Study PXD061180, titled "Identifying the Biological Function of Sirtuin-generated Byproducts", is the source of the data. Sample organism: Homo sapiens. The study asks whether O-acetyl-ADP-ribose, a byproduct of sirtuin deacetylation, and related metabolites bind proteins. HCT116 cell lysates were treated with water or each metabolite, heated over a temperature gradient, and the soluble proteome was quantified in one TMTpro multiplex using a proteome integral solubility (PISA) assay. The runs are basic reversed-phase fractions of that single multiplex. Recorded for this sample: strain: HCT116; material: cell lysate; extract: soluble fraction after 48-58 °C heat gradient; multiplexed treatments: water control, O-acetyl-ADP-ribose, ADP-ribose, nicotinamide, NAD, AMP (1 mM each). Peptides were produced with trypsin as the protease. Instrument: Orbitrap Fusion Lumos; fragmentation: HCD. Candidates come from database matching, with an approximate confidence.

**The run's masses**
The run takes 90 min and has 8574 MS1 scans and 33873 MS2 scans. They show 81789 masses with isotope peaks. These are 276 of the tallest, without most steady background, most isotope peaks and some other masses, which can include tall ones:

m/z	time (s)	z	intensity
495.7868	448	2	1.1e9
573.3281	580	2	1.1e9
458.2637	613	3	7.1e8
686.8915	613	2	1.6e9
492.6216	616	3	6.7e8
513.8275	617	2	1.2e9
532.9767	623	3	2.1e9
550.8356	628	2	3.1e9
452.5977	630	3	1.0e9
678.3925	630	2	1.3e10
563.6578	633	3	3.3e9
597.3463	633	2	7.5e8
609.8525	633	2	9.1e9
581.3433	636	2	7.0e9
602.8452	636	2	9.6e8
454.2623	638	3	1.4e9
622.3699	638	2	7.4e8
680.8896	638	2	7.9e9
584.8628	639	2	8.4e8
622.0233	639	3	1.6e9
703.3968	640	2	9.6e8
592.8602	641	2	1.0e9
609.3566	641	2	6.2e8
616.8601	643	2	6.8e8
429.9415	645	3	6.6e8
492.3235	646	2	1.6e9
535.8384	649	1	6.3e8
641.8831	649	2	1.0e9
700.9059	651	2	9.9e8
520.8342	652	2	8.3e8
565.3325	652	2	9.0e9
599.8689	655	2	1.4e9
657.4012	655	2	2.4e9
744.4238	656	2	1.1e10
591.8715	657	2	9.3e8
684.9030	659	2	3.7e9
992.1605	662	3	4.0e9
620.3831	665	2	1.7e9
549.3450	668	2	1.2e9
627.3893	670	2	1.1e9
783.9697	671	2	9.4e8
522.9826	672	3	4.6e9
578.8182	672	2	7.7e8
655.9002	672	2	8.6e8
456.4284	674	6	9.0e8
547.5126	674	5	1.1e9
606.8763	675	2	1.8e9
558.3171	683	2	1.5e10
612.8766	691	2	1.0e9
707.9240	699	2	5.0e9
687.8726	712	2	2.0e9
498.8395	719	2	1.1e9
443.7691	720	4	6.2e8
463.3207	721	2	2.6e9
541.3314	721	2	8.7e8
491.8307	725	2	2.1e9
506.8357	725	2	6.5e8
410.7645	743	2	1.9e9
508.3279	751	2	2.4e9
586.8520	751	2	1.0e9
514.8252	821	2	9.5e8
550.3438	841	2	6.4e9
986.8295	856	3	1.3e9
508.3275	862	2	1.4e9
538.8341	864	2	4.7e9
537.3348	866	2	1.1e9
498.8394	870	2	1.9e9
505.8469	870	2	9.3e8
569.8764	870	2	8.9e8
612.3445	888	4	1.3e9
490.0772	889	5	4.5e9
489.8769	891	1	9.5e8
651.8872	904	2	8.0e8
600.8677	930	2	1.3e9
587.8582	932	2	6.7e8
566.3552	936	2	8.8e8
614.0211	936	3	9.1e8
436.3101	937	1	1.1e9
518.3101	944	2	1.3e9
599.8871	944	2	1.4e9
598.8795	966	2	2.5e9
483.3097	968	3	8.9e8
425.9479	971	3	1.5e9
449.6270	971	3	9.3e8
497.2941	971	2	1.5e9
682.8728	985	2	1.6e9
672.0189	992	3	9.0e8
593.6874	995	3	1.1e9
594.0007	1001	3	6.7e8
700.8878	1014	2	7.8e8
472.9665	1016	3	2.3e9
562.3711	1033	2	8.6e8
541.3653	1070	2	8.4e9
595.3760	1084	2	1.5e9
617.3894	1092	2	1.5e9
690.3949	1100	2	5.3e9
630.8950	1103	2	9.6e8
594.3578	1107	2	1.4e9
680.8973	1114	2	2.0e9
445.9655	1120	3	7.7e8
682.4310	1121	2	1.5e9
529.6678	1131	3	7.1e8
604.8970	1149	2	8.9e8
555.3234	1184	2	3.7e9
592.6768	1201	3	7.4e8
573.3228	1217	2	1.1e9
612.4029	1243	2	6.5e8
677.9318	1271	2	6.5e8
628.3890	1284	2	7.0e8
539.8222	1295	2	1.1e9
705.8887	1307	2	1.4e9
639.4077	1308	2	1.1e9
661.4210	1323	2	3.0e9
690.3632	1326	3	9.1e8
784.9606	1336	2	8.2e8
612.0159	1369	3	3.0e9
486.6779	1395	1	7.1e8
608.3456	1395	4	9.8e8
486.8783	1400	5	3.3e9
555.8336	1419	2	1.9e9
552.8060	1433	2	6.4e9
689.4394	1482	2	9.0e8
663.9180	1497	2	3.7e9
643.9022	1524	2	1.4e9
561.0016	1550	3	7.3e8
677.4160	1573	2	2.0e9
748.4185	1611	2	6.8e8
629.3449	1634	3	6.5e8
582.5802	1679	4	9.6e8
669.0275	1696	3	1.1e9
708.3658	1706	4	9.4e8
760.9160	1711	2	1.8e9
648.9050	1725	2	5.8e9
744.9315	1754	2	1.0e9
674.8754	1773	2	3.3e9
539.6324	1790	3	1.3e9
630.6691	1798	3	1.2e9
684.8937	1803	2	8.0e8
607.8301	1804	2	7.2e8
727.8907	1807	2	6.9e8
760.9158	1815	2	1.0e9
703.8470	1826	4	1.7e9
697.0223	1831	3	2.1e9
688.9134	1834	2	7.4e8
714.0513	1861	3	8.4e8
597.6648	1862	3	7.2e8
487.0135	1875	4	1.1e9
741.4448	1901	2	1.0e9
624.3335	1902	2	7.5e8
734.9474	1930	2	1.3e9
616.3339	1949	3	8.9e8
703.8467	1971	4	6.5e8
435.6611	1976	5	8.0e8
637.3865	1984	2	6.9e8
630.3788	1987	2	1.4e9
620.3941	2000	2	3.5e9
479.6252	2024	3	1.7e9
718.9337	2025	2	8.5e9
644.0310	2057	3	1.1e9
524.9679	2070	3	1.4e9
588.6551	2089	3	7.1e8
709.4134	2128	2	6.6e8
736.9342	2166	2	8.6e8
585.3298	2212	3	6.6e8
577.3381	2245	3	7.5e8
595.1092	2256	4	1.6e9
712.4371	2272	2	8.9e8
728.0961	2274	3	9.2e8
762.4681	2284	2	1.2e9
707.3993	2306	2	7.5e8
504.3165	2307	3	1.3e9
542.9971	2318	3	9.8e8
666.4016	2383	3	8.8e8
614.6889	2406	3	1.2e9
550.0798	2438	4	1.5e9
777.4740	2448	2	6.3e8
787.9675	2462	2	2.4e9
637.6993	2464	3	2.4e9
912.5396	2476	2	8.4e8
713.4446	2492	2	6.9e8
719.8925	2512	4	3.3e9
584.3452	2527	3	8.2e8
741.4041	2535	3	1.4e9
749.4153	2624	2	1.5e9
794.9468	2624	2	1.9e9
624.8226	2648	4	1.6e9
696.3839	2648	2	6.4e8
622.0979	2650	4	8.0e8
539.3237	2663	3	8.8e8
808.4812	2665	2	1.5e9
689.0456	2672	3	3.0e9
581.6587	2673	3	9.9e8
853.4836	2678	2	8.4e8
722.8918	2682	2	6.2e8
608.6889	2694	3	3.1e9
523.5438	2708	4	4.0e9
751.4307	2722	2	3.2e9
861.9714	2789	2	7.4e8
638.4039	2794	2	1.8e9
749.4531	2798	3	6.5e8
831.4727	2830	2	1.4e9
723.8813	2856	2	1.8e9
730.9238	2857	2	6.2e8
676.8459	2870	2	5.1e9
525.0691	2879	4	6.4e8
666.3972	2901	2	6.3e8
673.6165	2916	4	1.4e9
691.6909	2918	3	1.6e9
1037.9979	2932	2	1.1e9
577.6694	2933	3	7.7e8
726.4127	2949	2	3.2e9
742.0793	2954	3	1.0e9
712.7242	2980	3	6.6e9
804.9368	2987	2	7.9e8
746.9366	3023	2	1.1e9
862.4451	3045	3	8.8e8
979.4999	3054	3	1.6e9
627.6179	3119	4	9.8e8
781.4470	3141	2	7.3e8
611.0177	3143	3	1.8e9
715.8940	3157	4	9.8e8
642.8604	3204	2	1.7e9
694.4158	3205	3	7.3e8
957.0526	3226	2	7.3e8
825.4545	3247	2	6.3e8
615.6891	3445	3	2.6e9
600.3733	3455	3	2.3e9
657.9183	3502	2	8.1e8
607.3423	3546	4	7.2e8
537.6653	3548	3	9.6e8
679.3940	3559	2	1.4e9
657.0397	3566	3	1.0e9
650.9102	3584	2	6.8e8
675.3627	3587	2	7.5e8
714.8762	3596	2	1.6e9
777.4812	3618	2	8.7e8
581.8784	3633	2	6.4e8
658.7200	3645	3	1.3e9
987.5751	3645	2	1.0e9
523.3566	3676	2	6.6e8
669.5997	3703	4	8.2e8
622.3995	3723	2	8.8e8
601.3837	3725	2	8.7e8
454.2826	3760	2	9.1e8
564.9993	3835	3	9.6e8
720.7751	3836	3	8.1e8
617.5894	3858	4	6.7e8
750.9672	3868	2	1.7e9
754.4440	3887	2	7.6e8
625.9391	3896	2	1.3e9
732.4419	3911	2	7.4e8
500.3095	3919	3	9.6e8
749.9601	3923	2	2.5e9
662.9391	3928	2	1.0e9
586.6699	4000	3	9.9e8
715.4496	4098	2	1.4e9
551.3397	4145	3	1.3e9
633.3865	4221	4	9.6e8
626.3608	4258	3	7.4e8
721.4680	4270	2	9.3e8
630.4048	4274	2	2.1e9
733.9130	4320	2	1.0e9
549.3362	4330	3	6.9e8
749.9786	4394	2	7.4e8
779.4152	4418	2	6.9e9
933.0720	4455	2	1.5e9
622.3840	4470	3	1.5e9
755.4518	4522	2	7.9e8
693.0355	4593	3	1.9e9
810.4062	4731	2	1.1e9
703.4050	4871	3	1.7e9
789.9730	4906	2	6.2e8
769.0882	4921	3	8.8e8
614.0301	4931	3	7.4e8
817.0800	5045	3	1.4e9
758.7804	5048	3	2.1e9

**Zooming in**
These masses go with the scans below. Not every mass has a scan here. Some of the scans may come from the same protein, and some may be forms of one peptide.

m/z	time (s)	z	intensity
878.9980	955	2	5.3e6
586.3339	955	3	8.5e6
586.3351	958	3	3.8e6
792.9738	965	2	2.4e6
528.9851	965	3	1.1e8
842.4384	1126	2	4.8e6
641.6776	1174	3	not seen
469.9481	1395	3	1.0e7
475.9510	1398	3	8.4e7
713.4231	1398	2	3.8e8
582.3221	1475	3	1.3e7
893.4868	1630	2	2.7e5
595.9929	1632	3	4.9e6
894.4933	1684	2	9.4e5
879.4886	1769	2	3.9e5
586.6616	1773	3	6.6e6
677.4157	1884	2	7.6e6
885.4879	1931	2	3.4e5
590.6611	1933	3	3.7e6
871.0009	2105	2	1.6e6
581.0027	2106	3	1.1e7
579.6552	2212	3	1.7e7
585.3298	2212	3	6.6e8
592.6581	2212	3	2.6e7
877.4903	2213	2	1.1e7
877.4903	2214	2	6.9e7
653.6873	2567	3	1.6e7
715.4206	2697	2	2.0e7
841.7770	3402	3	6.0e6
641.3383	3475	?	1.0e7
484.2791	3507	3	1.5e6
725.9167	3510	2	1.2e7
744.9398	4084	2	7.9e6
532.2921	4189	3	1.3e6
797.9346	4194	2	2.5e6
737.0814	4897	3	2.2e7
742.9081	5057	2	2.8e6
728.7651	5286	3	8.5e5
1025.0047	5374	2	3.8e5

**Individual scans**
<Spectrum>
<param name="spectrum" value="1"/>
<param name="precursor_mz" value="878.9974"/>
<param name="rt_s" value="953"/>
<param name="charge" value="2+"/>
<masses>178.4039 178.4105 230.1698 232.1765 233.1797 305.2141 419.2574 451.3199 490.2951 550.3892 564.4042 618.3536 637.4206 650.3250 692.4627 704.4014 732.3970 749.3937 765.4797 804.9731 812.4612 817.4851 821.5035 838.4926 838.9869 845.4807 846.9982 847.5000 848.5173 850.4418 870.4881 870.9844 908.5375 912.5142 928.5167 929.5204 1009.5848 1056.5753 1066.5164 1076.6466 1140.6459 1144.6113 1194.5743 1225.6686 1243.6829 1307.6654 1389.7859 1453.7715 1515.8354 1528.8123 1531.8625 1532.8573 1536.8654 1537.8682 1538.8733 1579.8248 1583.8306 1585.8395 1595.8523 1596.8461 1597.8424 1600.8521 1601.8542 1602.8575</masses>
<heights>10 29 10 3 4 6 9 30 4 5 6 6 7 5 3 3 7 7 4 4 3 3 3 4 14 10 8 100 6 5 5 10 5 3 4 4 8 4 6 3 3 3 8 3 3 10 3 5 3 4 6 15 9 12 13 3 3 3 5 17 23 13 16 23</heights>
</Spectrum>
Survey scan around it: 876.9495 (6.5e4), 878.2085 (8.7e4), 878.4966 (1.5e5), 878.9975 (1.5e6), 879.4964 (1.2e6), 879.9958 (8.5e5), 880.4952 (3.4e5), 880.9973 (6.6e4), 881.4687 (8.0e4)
Fragment assignments:
mz,ion
451.3199,y1
550.3892,y2
637.4206,y3
765.4797,y4
912.5142,y5
419.2574,b1
490.2951,b2
618.3536,b3
732.3970,b4
845.4807,b5
848.5173,y5-CH4SO
928.5167,b6-CH4SO
1056.5753,b7-CH4SO
704.4014,a4
817.4851,a5
846.9982,prec-CH4SO²⁺
870.4881,prec-NH3²⁺
305.2141,whole tag
870.9844,prec-NH3²⁺+i
929.5204,b6-CH4SO+i
Candidate: [+304.2071]-NAQNLM[+15.9949]QSVK[+304.2071] (confidence 99%)
From: Vinculin (VCL, P18206)

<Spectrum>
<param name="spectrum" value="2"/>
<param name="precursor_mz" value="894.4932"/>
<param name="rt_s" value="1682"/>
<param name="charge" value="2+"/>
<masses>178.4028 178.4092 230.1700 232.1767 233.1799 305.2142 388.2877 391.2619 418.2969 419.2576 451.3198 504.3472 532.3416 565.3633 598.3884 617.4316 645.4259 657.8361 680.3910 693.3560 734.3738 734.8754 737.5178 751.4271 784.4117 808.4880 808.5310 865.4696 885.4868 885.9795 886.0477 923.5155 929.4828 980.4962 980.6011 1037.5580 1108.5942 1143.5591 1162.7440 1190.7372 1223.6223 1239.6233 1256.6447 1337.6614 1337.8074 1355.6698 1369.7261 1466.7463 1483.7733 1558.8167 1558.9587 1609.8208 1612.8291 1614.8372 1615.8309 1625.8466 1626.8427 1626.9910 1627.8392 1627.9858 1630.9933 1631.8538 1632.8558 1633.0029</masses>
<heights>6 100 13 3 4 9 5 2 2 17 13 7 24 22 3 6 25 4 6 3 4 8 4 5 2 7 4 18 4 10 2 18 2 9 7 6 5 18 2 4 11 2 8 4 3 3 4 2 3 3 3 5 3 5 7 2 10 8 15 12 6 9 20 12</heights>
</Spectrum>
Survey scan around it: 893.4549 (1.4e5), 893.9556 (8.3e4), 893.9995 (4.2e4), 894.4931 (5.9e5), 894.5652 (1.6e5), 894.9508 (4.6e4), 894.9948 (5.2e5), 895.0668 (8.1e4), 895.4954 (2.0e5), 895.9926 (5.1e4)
Fragment assignments:
mz,ion
451.3198,y1
565.3633,y2
680.3910,y3
751.4271,y4
865.4696,y5
980.4962,y6
1143.5591,y7
1256.6447,y8
1369.7261,y9
419.2576,b1
532.3416,b2
645.4259,b3
808.4880,b4
923.5155,b5
1037.5580,b6
1108.5942,b7
1223.6223,b8
1337.6614,b9
1239.6233,y8-NH3
391.2619,a1
504.3472,a2
617.4316,a3
885.4868,prec-H2O²⁺
885.9795,prec-NH3²⁺
305.2142,whole tag
Candidate: [+304.2071]-NLIYDNADNK[+304.2071] (confidence 99%)
From: Plakophilin-3 (PKP3, Q9Y446)

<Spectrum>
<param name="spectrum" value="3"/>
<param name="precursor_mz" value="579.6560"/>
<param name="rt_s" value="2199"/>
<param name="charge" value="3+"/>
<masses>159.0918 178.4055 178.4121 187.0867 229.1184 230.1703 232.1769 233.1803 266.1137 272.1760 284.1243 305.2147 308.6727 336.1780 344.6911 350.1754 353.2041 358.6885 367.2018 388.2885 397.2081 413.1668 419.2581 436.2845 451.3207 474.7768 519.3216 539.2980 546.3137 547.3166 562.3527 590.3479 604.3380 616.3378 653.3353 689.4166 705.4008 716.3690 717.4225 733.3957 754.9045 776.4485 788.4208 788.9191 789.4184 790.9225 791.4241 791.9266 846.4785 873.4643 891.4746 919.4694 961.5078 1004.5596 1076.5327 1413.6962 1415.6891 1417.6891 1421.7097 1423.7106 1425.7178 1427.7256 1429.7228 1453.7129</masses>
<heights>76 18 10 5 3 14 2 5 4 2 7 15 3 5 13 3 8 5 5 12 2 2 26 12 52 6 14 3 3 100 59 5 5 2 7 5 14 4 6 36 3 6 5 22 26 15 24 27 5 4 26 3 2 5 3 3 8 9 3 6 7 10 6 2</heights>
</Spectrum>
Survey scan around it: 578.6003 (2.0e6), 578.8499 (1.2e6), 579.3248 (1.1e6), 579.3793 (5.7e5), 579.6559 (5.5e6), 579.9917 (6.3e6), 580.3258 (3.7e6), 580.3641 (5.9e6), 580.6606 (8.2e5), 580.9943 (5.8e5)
Fragment assignments:
mz,ion
451.3207,y1
776.4485,y4
891.4746,y5
1004.5596,y6
419.2581,b1
547.3166,b2
733.3957,b3
846.4785,b4
961.5078,b5
562.3527,y2-H2O
873.4643,y5-H2O
716.3690,b3-NH3
519.3216,a2
705.4008,a3
229.1184,internal-ID
159.0918,W immonium
305.2147,whole tag
Candidate: [+304.2071]-NQWIDN[-17.0265]VEK[+304.2071] (confidence 70%)
From: Vinculin (VCL, P18206), if the peptide is right

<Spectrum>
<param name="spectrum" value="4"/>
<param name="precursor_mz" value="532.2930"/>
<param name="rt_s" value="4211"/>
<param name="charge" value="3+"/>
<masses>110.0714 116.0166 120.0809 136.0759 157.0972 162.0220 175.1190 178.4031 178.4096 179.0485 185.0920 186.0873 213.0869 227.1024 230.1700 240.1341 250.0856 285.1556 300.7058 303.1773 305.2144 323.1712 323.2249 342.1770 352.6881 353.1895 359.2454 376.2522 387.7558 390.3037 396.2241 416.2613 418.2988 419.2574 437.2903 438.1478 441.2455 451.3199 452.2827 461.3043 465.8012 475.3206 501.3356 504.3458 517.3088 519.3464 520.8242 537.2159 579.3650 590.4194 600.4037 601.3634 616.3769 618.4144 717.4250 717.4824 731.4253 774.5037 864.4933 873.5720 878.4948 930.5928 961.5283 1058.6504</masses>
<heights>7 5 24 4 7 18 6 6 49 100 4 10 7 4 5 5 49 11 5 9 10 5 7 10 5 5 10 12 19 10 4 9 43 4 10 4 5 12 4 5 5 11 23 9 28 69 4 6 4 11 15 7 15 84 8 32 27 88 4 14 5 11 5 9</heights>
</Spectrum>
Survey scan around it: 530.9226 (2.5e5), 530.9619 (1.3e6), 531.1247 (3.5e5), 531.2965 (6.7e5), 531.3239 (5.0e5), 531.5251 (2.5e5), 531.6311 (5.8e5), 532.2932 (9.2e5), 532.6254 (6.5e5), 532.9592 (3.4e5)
Fragment assignments:
mz,ion
179.0485,y1
250.0856,y2
438.1478,y4
537.2159,y5
418.2988,b1
519.3464,b2
618.4144,b3
717.4824,b4
774.5037,b5
873.5720,b6
930.5928,b7
1058.6504,b8
501.3356,b2-H2O
600.4037,b3-H2O
390.3037,a1
590.4194,a3
157.0972,internal-VG
186.0873,internal-GQ
285.1556,internal-VGQ
342.1770,internal-GVGQ
305.2144,whole tag
Candidate: [+304.2071]-ITVVGVGQVGMAC[+57.0215] (confidence 99%)
From: L-lactate dehydrogenase B chain (LDHB, P07195)

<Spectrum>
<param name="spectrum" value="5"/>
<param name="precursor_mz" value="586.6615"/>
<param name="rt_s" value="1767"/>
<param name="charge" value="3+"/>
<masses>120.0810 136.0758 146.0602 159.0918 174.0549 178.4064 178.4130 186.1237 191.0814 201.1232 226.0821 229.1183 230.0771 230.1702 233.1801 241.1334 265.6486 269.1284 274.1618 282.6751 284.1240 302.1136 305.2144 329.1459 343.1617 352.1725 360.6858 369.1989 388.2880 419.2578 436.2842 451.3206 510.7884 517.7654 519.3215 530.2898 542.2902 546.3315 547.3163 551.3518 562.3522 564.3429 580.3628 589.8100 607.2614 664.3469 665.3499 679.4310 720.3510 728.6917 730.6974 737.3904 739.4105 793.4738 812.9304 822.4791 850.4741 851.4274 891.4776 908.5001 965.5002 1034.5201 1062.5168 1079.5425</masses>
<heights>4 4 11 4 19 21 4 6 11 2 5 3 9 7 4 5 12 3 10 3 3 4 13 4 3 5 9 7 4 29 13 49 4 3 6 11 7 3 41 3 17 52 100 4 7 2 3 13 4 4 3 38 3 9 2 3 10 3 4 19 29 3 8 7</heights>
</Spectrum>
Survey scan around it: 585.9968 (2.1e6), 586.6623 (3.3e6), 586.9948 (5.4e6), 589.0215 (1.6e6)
Fragment assignments:
mz,ion
451.3206,y1
580.3628,y2
679.4310,y3
793.4738,y4
908.5001,y5
419.2578,b1
547.3163,b2
737.3904,b3
850.4741,b4
965.5002,b5
1079.5425,b6
562.3522,y2-H2O
891.4776,y5-NH3
530.2898,b2-NH3
1062.5168,b6-NH3
519.3215,a2
822.4791,a4
201.1232,internal-ID-CO
229.1183,internal-ID
230.0771,internal-DN
329.1459,internal-DNV
343.1617,internal-IDN
159.0918,W immonium
305.2144,whole tag
Candidate: [+304.2071]-NQW[+3.9949]IDNVEK[+304.2071] (confidence 90%)
From: Vinculin (VCL, P18206)

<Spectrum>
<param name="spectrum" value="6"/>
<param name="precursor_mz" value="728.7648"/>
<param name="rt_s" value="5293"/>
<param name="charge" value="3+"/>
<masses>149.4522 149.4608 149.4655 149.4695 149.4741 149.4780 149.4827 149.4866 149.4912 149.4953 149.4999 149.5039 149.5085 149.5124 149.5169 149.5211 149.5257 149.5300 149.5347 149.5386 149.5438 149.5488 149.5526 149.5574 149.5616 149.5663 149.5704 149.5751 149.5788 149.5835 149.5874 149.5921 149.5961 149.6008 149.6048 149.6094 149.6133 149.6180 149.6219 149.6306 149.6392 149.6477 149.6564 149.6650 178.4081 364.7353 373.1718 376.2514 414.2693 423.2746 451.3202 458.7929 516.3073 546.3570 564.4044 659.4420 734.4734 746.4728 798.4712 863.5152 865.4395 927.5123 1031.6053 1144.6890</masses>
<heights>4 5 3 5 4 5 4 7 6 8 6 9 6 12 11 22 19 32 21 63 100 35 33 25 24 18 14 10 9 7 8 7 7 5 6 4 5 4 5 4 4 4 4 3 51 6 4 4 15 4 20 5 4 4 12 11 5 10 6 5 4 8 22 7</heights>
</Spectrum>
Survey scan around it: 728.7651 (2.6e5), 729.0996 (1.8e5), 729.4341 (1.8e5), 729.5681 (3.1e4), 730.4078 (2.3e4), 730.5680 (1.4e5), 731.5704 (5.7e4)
Fragment assignments:
mz,ion
451.3202,y1
564.4044,y2
798.4712,y4
927.5123,y5
376.2514,b1
546.3570,b3
659.4420,b4
746.4728,b5
1031.6053,b8
1144.6890,b9
734.4734,y4-CH4SO
863.5152,y5-CH4SO
Candidate: [+304.2071]-AIGLSVADLIESM[+15.9949]LK[+304.2071] (confidence 90%)
From: L-lactate dehydrogenase B chain (LDHB, P07195)

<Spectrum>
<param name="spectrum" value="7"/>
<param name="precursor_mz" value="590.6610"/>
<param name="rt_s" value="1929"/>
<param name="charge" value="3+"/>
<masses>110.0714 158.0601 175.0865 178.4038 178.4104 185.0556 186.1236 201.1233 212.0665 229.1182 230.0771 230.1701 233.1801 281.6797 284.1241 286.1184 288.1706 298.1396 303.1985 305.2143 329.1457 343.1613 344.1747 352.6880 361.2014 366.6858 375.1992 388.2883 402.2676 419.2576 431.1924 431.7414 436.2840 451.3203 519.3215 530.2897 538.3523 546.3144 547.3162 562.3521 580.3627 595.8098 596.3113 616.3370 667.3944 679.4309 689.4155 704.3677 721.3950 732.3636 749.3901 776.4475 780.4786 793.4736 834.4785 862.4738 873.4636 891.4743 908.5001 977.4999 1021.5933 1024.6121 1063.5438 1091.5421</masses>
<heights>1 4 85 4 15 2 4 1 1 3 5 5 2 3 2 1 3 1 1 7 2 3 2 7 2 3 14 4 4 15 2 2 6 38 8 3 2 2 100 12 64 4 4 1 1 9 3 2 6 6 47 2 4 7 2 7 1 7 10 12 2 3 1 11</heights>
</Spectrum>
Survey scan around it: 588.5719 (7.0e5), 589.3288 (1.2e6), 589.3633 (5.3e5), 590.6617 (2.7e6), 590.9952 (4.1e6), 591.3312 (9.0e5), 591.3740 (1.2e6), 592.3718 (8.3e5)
Compared with scan 5, this peptide measures about 12.00 Da heavier. The peaks in common include scan 5's b1, b2, y1, y2, y3, y4 and y5. Shifted by that mass: that scan's b3 to 749.3901, b4 to 862.4738, b5 to 977.4999, b6 to 1091.5421.
Fragment assignments:
mz,ion
451.3203,y1
580.3627,y2
679.4309,y3
793.4736,y4
908.5001,y5
1021.5933,y6
419.2576,b1
547.3162,b2
749.3901,b3
862.4738,b4
977.4999,b5
1091.5421,b6
562.3521,y2-H2O
281.6797,y2-H2O²⁺
776.4475,y4-NH3
891.4743,y5-NH3
530.2897,b2-NH3
732.3636,b3-NH3
519.3215,a2
721.3950,a3
834.4785,a4
1063.5438,a6
201.1233,internal-ID-CO
229.1182,internal-ID
230.0771,internal-DN
329.1457,internal-DNV
343.1613,internal-IDN
431.1924,internal-W[+15.9949]ID
305.2143,whole tag
Candidate: [+304.2071]-NQW[+15.9949]IDNVEK[+304.2071] (confidence 90%)
From: Vinculin (VCL, P18206)

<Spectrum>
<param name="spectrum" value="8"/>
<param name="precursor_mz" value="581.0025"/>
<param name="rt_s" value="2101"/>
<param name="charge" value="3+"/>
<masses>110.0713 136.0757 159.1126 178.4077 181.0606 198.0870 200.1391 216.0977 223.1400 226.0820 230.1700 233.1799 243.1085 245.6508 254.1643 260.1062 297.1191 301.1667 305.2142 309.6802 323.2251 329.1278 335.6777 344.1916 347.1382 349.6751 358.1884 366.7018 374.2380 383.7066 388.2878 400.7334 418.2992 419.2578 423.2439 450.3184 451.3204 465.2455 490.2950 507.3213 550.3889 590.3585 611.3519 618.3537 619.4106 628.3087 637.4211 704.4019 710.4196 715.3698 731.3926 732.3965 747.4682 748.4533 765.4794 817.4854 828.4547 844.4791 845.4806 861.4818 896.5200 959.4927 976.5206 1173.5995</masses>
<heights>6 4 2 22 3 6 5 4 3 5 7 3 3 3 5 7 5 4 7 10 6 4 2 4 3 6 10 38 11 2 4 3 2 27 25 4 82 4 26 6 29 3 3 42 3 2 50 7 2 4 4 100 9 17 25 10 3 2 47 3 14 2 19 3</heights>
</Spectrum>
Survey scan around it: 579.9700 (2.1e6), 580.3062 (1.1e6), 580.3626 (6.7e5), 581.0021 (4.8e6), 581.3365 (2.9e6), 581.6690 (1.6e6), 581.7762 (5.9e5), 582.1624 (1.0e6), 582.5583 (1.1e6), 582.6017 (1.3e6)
Against scan 1, the neutral mass is about 15.99 Da lighter. Shared peaks include scan 1's b2, b3, b4, b5, y1, y2, y3 and y4. Moved by the same mass: scan 1's y5 to 896.5200.
Fragment assignments:
mz,ion
451.3204,y1
550.3889,y2
637.4211,y3
765.4794,y4
896.5200,y5
419.2578,b1
490.2950,b2
618.3537,b3
732.3965,b4
845.4806,b5
976.5206,b6
619.4106,y3-H2O
747.4682,y4-H2O
748.4533,y4-NH3
374.2380,y4-H2O²⁺
715.3698,b4-NH3
828.4547,b5-NH3
959.4927,b6-NH3
1173.5995,b8-H2O
590.3585,a3
704.4019,a4
817.4854,a5
198.0870,internal-QS-H2O
216.0977,internal-QS
243.1085,internal-QN
260.1062,internal-MQ
329.1278,internal-MQS-H2O
347.1382,internal-MQS
305.2142,whole tag
Candidate: [+304.2071]-NAQNLMQSVK[+304.2071] (confidence 99%)
From: Vinculin (VCL, P18206)

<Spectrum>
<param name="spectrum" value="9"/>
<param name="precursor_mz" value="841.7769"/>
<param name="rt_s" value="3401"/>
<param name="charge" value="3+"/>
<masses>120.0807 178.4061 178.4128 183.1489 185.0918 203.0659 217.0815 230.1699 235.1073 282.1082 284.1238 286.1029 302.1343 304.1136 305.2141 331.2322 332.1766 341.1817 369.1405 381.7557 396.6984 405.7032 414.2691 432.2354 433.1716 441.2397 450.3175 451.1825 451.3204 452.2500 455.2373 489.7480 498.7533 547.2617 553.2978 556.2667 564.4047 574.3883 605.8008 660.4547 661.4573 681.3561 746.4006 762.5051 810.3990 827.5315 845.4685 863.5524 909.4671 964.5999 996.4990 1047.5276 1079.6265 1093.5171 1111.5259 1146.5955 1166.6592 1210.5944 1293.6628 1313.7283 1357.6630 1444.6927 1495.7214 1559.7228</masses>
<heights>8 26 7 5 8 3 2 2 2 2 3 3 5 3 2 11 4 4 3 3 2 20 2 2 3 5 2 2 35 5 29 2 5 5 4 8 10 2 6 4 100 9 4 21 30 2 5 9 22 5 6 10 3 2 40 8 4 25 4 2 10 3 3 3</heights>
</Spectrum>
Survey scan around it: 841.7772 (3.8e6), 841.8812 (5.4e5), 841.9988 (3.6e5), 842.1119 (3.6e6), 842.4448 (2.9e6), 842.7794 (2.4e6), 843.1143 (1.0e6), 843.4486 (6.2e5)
Fragment assignments:
mz,ion
451.3204,y1
564.4047,y2
661.4573,y3
331.2322,y3²⁺
762.5051,y4
381.7557,y4²⁺
863.5524,y5
964.5999,y6
1079.6265,y7
1166.6592,y8
1313.7283,y9
452.2500,b1
553.2978,b2
681.3561,b3
810.3990,b4
909.4671,b5
996.4990,b6
1111.5259,b7
1210.5944,b8
1357.6630,b9
1444.6927,b10
1559.7228,b11
746.4006,b4-CH4SO
845.4685,b5-CH4SO
1047.5276,b7-CH4SO
1093.5171,b7-H2O
1146.5955,b8-CH4SO
1293.6628,b9-CH4SO
1495.7214,b11-CH4SO
203.0659,internal-SD
217.0815,internal-DT
235.1073,internal-FS
284.1238,internal-VSD-H2O
286.1029,internal-SDT-H2O
302.1343,internal-VSD
304.1136,internal-SDT
451.1825,internal-FSDT
120.0807,F immonium
305.2141,whole tag
Candidate: [+304.2071]-M[+15.9949]TQEVSDVFSDTTTPIK[+304.2071] (confidence 99%)
From: Vinculin (VCL, P18206)

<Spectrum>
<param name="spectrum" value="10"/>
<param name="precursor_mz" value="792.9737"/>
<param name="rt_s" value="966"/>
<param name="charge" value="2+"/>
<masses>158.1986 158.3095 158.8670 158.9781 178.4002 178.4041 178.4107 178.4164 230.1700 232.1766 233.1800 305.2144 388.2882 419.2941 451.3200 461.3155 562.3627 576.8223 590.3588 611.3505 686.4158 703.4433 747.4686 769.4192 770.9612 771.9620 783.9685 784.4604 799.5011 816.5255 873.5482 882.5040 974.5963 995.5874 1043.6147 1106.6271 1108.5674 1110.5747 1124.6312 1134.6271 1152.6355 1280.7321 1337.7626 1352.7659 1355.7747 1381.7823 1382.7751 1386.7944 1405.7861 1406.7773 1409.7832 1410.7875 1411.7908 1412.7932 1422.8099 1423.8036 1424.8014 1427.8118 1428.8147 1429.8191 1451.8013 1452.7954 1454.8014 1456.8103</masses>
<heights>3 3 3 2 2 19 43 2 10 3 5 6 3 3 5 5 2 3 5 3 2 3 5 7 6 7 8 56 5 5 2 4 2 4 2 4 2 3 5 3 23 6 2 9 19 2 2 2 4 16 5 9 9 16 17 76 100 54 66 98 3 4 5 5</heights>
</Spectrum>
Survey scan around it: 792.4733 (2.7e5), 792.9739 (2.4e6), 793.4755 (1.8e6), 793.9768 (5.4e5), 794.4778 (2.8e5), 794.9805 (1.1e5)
Fragment assignments:
mz,ion
451.3200,y1
611.3505,y2
769.4192,y4
882.5040,y5
995.5874,y6
1124.6312,y7
461.3155,b1
590.3588,b2
703.4433,b3
816.5255,b4
873.5482,b5
974.5963,b6
1134.6271,b7
1106.6271,y7-H2O
686.4158,b3-NH3
799.5011,b4-NH3
562.3627,a2
783.9685,prec-H2O²⁺
784.4604,prec-NH3²⁺
305.2144,whole tag
Candidate: [+304.2071]-REILGTC[+57.0215]K[+304.2071] (confidence 99%)
From: Vinculin (VCL, P18206)

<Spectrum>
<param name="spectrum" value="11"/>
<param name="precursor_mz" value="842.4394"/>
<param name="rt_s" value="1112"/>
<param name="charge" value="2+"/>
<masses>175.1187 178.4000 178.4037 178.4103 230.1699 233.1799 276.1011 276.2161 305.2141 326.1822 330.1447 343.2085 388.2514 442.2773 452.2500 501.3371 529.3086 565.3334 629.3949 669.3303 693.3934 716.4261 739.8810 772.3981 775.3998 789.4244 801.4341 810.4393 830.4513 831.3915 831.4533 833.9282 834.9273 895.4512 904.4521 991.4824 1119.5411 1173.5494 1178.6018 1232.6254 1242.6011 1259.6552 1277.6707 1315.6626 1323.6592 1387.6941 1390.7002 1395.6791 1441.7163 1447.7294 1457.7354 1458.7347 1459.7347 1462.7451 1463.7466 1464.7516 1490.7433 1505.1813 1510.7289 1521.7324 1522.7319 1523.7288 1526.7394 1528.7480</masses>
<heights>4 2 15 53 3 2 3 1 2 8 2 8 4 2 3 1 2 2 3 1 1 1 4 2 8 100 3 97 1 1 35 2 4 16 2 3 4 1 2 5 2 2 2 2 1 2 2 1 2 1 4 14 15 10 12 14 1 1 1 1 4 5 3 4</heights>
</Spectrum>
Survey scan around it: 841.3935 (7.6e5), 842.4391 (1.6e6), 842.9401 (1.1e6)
Fragment assignments:
mz,ion
175.1187,y1
343.2085,y3
442.2773,y4
529.3086,y5
789.4244,y7
904.4521,y8
991.4824,y9
1119.5411,y10
1232.6254,y11
452.2500,b1
565.3334,b2
693.3934,b3
895.4512,b5
1242.6011,b8
326.1822,y3-NH3
772.3981,y7-NH3
501.3371,b2-CH4SO
629.3949,b3-CH4SO
716.4261,b4-CH4SO
831.4533,b5-CH4SO
1178.6018,b8-CH4SO
1277.6707,b9-CH4SO
1323.6592,b9-H2O
810.4393,prec-CH4SO²⁺
833.9282,prec-NH3²⁺
305.2141,whole tag
Candidate: [+304.2071]-M[+15.9949]LQSDPYSVPAR (confidence 99%)
From: Vinculin (VCL, P18206)

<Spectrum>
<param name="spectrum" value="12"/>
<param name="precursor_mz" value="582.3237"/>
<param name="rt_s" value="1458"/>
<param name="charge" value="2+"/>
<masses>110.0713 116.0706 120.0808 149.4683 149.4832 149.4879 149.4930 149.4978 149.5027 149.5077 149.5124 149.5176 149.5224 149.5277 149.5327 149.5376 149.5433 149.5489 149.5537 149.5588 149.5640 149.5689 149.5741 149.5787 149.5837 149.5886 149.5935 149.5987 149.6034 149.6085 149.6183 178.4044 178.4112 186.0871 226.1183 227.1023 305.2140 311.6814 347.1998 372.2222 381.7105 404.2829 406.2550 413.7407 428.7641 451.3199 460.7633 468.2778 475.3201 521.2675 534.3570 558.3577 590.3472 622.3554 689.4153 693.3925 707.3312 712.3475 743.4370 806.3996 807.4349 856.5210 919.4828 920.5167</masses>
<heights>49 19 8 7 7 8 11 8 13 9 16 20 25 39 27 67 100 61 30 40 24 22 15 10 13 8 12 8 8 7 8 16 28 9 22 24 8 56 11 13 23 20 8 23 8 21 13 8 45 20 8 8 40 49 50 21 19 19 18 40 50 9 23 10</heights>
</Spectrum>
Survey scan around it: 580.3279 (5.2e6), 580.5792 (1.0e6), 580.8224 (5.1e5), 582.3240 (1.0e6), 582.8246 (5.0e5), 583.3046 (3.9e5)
Fragment assignments:
mz,ion
116.0706,y1
404.2829,b1
475.3201,b2
622.3554,b3
693.3925,b4
807.4349,b5
920.5167,b6
226.1183,y2-H2O
227.1023,y2-NH3
558.3577,b3-CH4SO
743.4370,b5-CH4SO
856.5210,b6-CH4SO
305.2140,whole tag
Candidate: [+304.2071]-VAM[+15.9949]ANIQP (confidence 99%)
From: Vinculin (VCL, P18206)

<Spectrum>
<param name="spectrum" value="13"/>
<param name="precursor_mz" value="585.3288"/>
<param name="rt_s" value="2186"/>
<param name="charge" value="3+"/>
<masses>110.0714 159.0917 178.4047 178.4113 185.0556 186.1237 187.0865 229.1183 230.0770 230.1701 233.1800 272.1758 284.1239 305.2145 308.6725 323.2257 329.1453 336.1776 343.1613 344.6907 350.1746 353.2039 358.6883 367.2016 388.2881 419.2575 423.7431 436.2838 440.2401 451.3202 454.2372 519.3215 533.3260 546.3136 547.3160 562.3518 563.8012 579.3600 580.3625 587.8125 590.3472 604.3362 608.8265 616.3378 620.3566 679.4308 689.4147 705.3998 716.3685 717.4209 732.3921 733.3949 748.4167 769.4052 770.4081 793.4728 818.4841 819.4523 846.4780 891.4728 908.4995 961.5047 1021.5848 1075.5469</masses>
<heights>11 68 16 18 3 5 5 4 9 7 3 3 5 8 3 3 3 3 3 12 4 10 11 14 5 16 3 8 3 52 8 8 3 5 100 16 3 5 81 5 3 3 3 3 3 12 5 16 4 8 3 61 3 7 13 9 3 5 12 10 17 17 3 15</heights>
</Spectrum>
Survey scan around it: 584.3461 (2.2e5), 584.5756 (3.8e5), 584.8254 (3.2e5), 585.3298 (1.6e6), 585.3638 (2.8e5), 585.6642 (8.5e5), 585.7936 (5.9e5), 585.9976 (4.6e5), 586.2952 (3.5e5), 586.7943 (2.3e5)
Relative to scan 5, this peptide measures about 4.00 Da lighter. Shared peaks include scan 5's b1, b2, y1, y2, y3, y4 and y5. Moved by the same mass: scan 5's b3 to 733.3949, b4 to 846.4780, b5 to 961.5047, b6 to 1075.5469.
Fragment assignments:
mz,ion
451.3202,y1
580.3625,y2
679.4308,y3
793.4728,y4
908.4995,y5
1021.5848,y6
604.3362,y7²⁺
419.2575,b1
547.3160,b2
733.3949,b3
846.4780,b4
961.5047,b5
1075.5469,b6
562.3518,y2-H2O
891.4728,y5-NH3
716.3685,b3-NH3
519.3215,a2
705.3998,a3
818.4841,a4
229.1183,internal-ID
230.0770,internal-DN
329.1453,internal-DNV
343.1613,internal-IDN
159.0917,W immonium
305.2145,whole tag
Candidate: [+304.2071]-NQWIDNVEK[+304.2071] (confidence 99%)
From: Vinculin (VCL, P18206)

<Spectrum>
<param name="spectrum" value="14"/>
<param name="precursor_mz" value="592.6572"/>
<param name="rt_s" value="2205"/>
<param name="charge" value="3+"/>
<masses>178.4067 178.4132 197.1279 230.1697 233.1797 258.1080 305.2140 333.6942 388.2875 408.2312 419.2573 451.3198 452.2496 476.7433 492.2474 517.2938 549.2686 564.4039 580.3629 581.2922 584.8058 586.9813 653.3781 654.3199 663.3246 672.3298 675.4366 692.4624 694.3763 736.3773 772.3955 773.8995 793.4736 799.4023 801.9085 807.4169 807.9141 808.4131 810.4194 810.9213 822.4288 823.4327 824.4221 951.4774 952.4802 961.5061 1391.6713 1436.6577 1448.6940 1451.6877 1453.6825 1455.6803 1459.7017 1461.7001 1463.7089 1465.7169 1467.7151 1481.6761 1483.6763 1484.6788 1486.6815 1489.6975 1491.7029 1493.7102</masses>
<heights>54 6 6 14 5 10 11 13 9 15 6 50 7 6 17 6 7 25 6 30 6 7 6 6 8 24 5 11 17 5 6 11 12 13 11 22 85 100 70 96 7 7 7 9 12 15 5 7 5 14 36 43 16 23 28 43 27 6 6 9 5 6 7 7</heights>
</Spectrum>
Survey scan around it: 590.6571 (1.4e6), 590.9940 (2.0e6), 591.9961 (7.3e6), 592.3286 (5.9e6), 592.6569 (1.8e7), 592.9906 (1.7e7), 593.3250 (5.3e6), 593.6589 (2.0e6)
Fragment assignments:
mz,ion
451.3198,y1
580.3629,y2
793.4736,y4
419.2573,b1
586.9813,prec-NH3³⁺
305.2140,whole tag
Candidate: [+304.2071]-NQWIDNVEK[+304.2071], carrying a sodium ion in place of a proton (+21.982 Da) at an undetermined site (confidence 40%)
From: Vinculin (VCL, P18206), if the peptide is right

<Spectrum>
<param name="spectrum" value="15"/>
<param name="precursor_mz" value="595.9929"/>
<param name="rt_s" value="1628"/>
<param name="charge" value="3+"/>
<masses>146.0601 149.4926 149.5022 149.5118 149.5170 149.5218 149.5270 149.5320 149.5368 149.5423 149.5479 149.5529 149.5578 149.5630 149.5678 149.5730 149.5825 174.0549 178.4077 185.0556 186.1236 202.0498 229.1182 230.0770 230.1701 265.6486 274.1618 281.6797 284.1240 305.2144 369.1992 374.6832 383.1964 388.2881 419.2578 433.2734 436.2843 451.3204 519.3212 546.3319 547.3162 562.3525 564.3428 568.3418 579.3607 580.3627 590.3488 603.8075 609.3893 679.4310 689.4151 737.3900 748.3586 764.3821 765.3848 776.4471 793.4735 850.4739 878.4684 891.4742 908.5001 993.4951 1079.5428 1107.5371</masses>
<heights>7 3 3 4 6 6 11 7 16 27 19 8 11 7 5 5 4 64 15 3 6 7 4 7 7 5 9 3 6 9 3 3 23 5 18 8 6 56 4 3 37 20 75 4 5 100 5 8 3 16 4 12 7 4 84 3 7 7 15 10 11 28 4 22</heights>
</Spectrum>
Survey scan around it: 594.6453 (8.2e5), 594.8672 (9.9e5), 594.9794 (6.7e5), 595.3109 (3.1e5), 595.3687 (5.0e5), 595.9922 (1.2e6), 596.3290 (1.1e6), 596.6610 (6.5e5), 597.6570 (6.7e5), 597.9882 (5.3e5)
Compared with scan 13, this peptide measures about 31.99 Da heavier. Recurring here: that scan's b1, b2, y1, y2, y3, y4 and y5. Shifted by that mass: that scan's b3 to 765.3848, b4 to 878.4684, b5 to 993.4951, b6 to 1107.5371.
Fragment assignments:
mz,ion
451.3204,y1
580.3627,y2
679.4310,y3
793.4735,y4
908.5001,y5
419.2578,b1
547.3162,b2
765.3848,b3
878.4684,b4
993.4951,b5
1107.5371,b6
562.3525,y2-H2O
281.6797,y2-H2O²⁺
776.4471,y4-NH3
891.4742,y5-NH3
748.3586,b3-NH3
519.3212,a2
737.3900,a3
850.4739,a4
1079.5428,a6
229.1182,internal-ID
230.0770,internal-DN
305.2144,whole tag
Candidate: [+304.2071]-NQW[+31.9898]IDNVEK[+304.2071] (confidence 90%)
From: Vinculin (VCL, P18206)

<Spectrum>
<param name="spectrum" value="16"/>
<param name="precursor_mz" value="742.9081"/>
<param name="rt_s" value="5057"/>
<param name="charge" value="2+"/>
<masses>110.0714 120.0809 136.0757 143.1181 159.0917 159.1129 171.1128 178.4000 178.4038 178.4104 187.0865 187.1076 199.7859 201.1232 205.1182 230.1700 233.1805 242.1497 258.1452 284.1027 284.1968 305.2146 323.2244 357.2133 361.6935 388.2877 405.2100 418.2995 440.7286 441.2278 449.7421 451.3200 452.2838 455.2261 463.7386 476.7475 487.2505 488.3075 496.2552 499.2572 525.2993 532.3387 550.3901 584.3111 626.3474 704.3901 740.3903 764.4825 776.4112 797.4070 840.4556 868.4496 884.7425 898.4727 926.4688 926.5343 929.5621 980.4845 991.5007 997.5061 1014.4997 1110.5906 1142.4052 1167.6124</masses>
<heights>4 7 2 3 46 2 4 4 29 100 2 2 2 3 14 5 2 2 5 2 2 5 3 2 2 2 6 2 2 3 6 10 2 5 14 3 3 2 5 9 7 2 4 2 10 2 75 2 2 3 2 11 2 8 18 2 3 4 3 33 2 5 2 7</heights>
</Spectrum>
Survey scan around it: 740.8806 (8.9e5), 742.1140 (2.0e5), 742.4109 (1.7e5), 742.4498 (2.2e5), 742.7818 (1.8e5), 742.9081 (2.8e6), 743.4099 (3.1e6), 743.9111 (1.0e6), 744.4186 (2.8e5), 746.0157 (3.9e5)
Fragment assignments:
mz,ion
205.1182,y2
488.3075,y5
525.2993,b2
626.3474,b3
740.3903,b4
926.4688,b5
997.5061,b6
1110.5906,b7
1167.6124,b8
187.1076,y2-H2O
357.2133,y4-H2O
980.4845,b6-NH3
898.4727,a5
143.1181,internal-IG-CO
171.1128,internal-IG
201.1232,internal-LS
242.1497,internal-AIG
258.1452,internal-GLS
284.1968,internal-IGL
136.0757,Y immonium
159.0917,W immonium
305.2146,whole tag
Candidate: [+304.2071]-GYTNWAIGLSV (confidence 99%)
From: L-lactate dehydrogenase B chain (LDHB, P07195)

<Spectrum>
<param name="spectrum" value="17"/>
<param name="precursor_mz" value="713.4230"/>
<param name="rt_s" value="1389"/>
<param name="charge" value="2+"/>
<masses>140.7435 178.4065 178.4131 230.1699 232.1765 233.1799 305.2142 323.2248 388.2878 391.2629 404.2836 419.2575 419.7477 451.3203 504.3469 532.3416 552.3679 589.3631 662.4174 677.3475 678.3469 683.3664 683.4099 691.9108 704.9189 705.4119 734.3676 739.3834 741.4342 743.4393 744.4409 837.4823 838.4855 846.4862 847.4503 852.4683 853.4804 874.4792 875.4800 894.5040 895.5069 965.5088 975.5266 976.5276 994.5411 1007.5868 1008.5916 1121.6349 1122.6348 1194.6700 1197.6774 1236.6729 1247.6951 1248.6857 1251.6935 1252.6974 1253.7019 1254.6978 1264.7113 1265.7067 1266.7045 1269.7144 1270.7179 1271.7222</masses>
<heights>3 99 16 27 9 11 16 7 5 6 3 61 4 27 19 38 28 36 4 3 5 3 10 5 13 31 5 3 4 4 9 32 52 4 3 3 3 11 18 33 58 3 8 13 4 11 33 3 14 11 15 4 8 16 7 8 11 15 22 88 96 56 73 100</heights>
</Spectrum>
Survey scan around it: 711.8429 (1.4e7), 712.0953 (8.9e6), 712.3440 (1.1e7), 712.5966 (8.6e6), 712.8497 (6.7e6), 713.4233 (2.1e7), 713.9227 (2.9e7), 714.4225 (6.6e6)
Fragment assignments:
mz,ion
451.3203,y1
552.3679,y2
683.4099,y3
837.4823,y5
894.5040,y6
1007.5868,y7
419.2575,b1
532.3416,b2
589.3631,b3
743.4393,b5
874.4792,b6
975.5266,b7
391.2629,a1
504.3469,a2
846.4862,a6
305.2142,whole tag
Candidate: [+304.2071]-NLGPGMTK[+304.2071] (confidence 99%)
From: Vinculin (VCL, P18206)

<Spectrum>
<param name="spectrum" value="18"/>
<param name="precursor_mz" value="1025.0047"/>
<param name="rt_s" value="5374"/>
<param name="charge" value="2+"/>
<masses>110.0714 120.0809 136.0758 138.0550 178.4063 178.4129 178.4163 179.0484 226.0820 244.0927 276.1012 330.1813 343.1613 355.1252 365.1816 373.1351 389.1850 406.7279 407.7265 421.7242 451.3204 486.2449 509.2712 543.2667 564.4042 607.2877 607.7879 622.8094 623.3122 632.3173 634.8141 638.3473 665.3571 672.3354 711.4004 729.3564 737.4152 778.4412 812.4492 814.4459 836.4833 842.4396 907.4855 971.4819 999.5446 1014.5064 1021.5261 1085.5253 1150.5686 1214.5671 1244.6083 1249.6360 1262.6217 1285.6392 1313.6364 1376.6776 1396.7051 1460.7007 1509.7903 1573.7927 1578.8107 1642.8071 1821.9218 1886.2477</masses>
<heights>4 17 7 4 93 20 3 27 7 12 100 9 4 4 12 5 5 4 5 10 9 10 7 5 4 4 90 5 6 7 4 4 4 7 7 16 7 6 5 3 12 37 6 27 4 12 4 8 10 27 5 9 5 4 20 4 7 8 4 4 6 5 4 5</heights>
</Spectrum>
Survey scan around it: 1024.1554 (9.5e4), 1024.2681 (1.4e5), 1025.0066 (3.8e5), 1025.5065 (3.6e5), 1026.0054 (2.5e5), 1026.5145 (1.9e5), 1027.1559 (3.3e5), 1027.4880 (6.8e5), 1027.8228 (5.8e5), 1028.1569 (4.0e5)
Fragment assignments:
mz,ion
179.0484,y1
276.1012,y2
389.1850,y3
509.2712,b2
672.3354,b3
729.3564,b4
842.4396,b5
971.4819,b6
1085.5253,b7
1214.5671,b8
1313.6364,b9
1460.7007,b10
1573.7927,b11
665.3571,b4-CH4SO
778.4412,b5-CH4SO
907.4855,b6-CH4SO
1021.5261,b7-CH4SO
1150.5686,b8-CH4SO
1249.6360,b9-CH4SO
1396.7051,b10-CH4SO
1509.7903,b11-CH4SO
1642.8071,b12-H2O
814.4459,a5
1285.6392,a9
226.0820,internal-EN-H2O
244.0927,internal-EN
343.1613,internal-NEV
355.1252,internal-ENE-H2O
373.1351,internal-ENE
120.0809,F immonium
136.0758,Y immonium
Candidate: [+304.2071]-GM[+15.9949]YGIENEVFLSLPC[+57.0215] (confidence 99%)
From: L-lactate dehydrogenase B chain (LDHB, P07195)

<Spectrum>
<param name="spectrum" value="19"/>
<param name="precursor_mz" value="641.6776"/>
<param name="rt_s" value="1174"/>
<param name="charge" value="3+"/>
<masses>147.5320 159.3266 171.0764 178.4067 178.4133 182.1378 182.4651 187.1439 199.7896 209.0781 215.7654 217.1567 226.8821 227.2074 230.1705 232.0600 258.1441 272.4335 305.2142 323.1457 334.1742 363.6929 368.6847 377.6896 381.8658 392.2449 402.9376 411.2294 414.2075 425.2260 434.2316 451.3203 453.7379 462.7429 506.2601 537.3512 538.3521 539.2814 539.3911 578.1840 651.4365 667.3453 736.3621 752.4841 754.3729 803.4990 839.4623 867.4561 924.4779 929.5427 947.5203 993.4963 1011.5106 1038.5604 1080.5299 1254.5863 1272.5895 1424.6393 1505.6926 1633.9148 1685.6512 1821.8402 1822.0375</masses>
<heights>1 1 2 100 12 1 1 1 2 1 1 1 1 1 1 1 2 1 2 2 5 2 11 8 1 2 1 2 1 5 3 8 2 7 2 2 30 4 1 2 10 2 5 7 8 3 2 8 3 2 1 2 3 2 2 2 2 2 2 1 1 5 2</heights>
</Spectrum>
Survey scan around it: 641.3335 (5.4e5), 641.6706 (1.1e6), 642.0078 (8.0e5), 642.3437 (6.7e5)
Fragment assignments:
mz,ion
451.3203,y1
538.3521,y2
651.4365,y3
752.4841,y4
392.2449,b1
539.2814,b2
667.3453,b3
754.3729,b4
867.4561,b5
924.4779,b6
1011.5106,b7
1272.5895,b9
1038.5604,y7-H2O
736.3621,b4-H2O
993.4963,b7-H2O
1254.5863,b9-H2O
839.4623,a5
258.1441,internal-SLG
305.2142,whole tag
Candidate: [+304.2071]-SM[+15.9949]QSLGSC[+57.0215]TISK[+304.2071] (confidence 99%)
From: Dedicator of cytokinesis protein 1 (DOCK1, Q14185)

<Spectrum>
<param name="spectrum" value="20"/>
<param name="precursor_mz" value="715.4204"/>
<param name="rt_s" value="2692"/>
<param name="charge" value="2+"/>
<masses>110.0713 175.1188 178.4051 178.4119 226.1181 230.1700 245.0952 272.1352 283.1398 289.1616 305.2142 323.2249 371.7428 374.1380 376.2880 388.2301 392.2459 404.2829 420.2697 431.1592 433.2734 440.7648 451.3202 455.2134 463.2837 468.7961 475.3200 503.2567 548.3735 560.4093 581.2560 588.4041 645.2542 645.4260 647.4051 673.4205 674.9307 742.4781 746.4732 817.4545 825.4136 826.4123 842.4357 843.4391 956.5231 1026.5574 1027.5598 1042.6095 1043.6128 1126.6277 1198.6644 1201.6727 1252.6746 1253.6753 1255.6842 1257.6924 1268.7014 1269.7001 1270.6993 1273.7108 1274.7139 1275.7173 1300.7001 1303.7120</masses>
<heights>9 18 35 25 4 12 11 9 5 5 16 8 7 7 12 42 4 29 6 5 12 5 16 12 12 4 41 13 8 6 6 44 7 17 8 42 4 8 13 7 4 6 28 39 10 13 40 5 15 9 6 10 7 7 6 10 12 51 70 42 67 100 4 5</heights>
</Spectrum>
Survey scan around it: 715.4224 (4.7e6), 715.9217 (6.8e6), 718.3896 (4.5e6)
Fragment assignments:
mz,ion
175.1188,y1
289.1616,y2
388.2301,y3
503.2567,y4
842.4357,y7
1026.5574,y9
404.2829,b1
475.3200,b2
588.4041,b3
1042.6095,b7
272.1352,y2-NH3
825.4136,y7-NH3
376.2880,a1
560.4093,a3
455.2134,internal-PIED
305.2142,whole tag
Candidate: [+304.2071]-VAIPIEDVNR (confidence 99%)
From: Dedicator of cytokinesis protein 1 (DOCK1, Q14185)

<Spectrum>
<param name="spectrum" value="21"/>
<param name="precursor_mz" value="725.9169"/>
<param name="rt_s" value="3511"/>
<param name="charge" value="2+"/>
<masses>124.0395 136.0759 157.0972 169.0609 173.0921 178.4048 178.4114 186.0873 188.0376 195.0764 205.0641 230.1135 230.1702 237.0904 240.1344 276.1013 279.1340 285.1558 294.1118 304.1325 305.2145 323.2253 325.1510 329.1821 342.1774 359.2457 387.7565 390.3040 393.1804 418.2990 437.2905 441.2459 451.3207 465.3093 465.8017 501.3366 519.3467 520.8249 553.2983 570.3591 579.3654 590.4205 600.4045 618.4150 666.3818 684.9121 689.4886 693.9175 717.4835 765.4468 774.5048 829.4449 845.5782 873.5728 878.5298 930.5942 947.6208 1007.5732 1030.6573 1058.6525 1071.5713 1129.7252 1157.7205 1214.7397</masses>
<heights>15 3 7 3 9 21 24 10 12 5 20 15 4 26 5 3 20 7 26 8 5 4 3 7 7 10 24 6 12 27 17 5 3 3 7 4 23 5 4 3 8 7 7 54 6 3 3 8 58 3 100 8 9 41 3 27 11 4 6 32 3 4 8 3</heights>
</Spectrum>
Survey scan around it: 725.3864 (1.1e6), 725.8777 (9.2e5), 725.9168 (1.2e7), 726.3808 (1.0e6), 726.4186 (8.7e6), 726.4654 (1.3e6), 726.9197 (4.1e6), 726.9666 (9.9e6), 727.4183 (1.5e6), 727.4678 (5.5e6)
Compared with scan 4, this peptide measures about 144.04 Da lighter. The peaks in common include scan 4's b1, b2, b3, b4, b5, b6, b7 and b8. Shifted by that mass: scan 4's y4 to 294.1118 (y3 here), y5 to 393.1804 (y4 here).
Fragment assignments:
mz,ion
237.0904,y2
294.1118,y3
393.1804,y4
418.2990,b1
519.3467,b2
618.4150,b3
717.4835,b4
774.5048,b5
873.5728,b6
930.5942,b7
1058.6525,b8
1157.7205,b9
1214.7397,b10
173.0921,y2-CH4SO
230.1135,y3-CH4SO
276.1013,y3-H2O
329.1821,y4-CH4SO
501.3366,b2-H2O
600.4045,b3-H2O
390.3040,a1
590.4205,a3
689.4886,a4
845.5782,a6
1030.6573,a8
1129.7252,a9
693.9175,prec-CH4SO²⁺
157.0972,internal-VG
186.0873,internal-GQ
205.0641,internal-GM[+15.9949]
285.1558,internal-VGQ
304.1325,internal-VGM[+15.9949]
342.1774,internal-GVGQ
305.2145,whole tag
Candidate: [+304.2071]-ITVVGVGQVGM[+15.9949]A (confidence 99%)
From: L-lactate dehydrogenase B chain (LDHB, P07195)

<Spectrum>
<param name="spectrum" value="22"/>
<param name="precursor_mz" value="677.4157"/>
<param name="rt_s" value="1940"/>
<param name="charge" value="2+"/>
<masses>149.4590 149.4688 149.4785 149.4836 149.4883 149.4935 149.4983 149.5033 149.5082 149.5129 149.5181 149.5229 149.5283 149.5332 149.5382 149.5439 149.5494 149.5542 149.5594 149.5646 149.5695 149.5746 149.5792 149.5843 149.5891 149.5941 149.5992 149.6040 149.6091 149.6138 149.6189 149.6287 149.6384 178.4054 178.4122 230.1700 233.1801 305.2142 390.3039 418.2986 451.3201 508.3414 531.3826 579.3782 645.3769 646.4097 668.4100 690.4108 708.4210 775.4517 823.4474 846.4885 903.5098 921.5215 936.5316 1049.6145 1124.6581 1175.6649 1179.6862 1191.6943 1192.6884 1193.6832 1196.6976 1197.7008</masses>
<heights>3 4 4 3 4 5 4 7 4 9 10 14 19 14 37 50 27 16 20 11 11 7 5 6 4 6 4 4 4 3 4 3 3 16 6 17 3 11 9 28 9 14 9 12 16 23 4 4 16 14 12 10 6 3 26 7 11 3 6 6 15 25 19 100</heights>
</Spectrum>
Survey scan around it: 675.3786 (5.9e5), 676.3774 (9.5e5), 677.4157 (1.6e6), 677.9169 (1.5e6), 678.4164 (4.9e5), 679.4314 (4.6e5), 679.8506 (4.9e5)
Fragment assignments:
mz,ion
451.3201,y1
508.3414,y2
579.3782,y3
708.4210,y4
823.4474,y5
936.5316,y6
418.2986,b1
531.3826,b2
646.4097,b3
775.4517,b4
846.4885,b5
903.5098,b6
690.4108,y4-H2O
390.3039,a1
668.4100,prec-H2O²⁺
305.2142,whole tag
Candidate: [+304.2071]-ILDEAGK[+304.2071] (confidence 99%)
From: Vinculin (VCL, P18206)

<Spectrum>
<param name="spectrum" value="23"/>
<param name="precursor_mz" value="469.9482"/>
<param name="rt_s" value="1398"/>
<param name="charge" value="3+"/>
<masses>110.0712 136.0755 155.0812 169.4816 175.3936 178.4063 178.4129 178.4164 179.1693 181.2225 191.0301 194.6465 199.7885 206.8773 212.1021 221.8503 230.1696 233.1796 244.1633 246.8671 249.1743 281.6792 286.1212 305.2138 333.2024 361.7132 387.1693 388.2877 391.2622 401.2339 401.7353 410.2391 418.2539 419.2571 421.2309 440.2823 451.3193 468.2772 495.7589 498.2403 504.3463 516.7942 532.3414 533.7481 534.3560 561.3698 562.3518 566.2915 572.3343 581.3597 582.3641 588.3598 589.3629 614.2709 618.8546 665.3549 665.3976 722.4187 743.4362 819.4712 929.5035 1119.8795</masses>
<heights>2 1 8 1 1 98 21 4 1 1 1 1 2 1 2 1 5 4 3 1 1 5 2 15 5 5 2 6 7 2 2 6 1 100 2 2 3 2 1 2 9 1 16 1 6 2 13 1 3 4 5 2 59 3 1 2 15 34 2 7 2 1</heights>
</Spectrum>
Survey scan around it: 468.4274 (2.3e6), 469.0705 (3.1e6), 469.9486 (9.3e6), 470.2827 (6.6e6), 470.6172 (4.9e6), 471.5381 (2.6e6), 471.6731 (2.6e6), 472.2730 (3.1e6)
Relative to scan 17, this peptide measures about 18.01 Da lighter. Shared peaks include scan 17's b1, b2, b3, b5 and y1. Moved by the same mass: scan 17's y2 to 534.3560, y3 to 665.3976, y5 to 819.4712.
Fragment assignments:
mz,ion
451.3193,y1
534.3560,y2
665.3976,y3
333.2024,y3²⁺
722.4187,y4
361.7132,y4²⁺
819.4712,y5
410.2391,y5²⁺
419.2571,b1
532.3414,b2
589.3629,b3
743.4362,b5
401.2339,y5-H2O²⁺
572.3343,b3-NH3
391.2622,a1
504.3463,a2
561.3698,a3
155.0812,internal-GP
212.1021,internal-GPG
286.1212,internal-PGM
305.2138,whole tag
Candidate: [+304.2071]-NLGPGMT[-18.0106]K[+304.2071] (confidence 90%)
From: Vinculin (VCL, P18206)

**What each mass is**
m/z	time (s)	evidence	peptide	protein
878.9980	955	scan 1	[+304.2071]-NAQNLM[+15.9949]QSVK[+304.2071]	VCL
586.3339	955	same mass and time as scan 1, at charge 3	[+304.2071]-NAQNLM[+15.9949]QSVK[+304.2071]	VCL
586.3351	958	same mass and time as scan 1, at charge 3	[+304.2071]-NAQNLM[+15.9949]QSVK[+304.2071]	VCL
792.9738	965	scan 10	[+304.2071]-REILGTC[+57.0215]K[+304.2071]	VCL
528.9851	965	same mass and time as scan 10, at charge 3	[+304.2071]-REILGTC[+57.0215]K[+304.2071]	VCL
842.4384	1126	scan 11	[+304.2071]-M[+15.9949]LQSDPYSVPAR	VCL
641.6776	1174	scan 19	[+304.2071]-SM[+15.9949]QSLGSC[+57.0215]TISK[+304.2071]	DOCK1
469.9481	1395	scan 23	[+304.2071]-NLGPGMT[-18.0106]K[+304.2071]	VCL
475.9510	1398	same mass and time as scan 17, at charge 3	[+304.2071]-NLGPGMTK[+304.2071]	VCL
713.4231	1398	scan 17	[+304.2071]-NLGPGMTK[+304.2071]	VCL
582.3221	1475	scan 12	[+304.2071]-VAM[+15.9949]ANIQP	VCL
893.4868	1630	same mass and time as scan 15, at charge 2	[+304.2071]-NQW[+31.9898]IDNVEK[+304.2071]	VCL
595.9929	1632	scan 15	[+304.2071]-NQW[+31.9898]IDNVEK[+304.2071]	VCL
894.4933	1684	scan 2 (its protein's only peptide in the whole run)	[+304.2071]-NLIYDNADNK[+304.2071]	PKP3 (rests on one peptide)
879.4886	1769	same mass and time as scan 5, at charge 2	[+304.2071]-NQW[+3.9949]IDNVEK[+304.2071]	VCL
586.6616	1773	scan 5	[+304.2071]-NQW[+3.9949]IDNVEK[+304.2071]	VCL
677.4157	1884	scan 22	[+304.2071]-ILDEAGK[+304.2071]	VCL
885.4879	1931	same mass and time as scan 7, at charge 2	[+304.2071]-NQW[+15.9949]IDNVEK[+304.2071]	VCL
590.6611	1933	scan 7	[+304.2071]-NQW[+15.9949]IDNVEK[+304.2071]	VCL
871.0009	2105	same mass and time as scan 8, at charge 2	[+304.2071]-NAQNLMQSVK[+304.2071]	VCL
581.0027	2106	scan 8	[+304.2071]-NAQNLMQSVK[+304.2071]	VCL
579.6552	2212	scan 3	[+304.2071]-NQWIDN[-17.0265]VEK[+304.2071] (uncertain)	VCL, if the peptide is right
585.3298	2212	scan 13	[+304.2071]-NQWIDNVEK[+304.2071]	VCL
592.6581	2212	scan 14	[+304.2071]-NQWIDNVEK[+304.2071] and a sodium ion in place of a proton (+21.982 Da), position not fixed by the fragments (only a guess)	VCL, if the peptide is right
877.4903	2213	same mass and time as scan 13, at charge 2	[+304.2071]-NQWIDNVEK[+304.2071]	VCL
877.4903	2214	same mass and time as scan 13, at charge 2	[+304.2071]-NQWIDNVEK[+304.2071]	VCL
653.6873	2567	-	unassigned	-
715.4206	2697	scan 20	[+304.2071]-VAIPIEDVNR	DOCK1
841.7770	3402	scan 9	[+304.2071]-M[+15.9949]TQEVSDVFSDTTTPIK[+304.2071]	VCL
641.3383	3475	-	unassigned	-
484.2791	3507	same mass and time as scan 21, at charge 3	[+304.2071]-ITVVGVGQVGM[+15.9949]A	LDHB
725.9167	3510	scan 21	[+304.2071]-ITVVGVGQVGM[+15.9949]A	LDHB
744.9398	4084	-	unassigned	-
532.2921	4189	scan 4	[+304.2071]-ITVVGVGQVGMAC[+57.0215]	LDHB
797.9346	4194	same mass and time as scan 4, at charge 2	[+304.2071]-ITVVGVGQVGMAC[+57.0215]	LDHB
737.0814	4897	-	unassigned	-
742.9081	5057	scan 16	[+304.2071]-GYTNWAIGLSV	LDHB
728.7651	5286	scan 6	[+304.2071]-AIGLSVADLIESM[+15.9949]LK[+304.2071]	LDHB
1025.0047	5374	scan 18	[+304.2071]-GM[+15.9949]YGIENEVFLSLPC[+57.0215]	LDHB

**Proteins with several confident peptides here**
- Scans 1, 5, 7, 8, 9, 10, 11, 12, 13, 15, 17, 22 and 23: 8 peptides of Vinculin (VCL, P18206). These scans cover residues 94-105, 163-170, 302-308, 319-326, 591-607, 700-708, 739-746 and 1094-1103 of its 1134 residues. Scans 3 and 14 may belong here too.
- Scans 4, 6, 16, 18 and 21: 5 peptides of L-lactate dehydrogenase B chain (LDHB, P07195). These scans cover residues 24-36, 247-266 and 280-294 of its 334 residues.
- Scans 19 and 20: 2 peptides of Dedicator of cytokinesis protein 1 (DOCK1, Q14185). These scans cover residues 497-506 and 588-599 of its 1865 residues.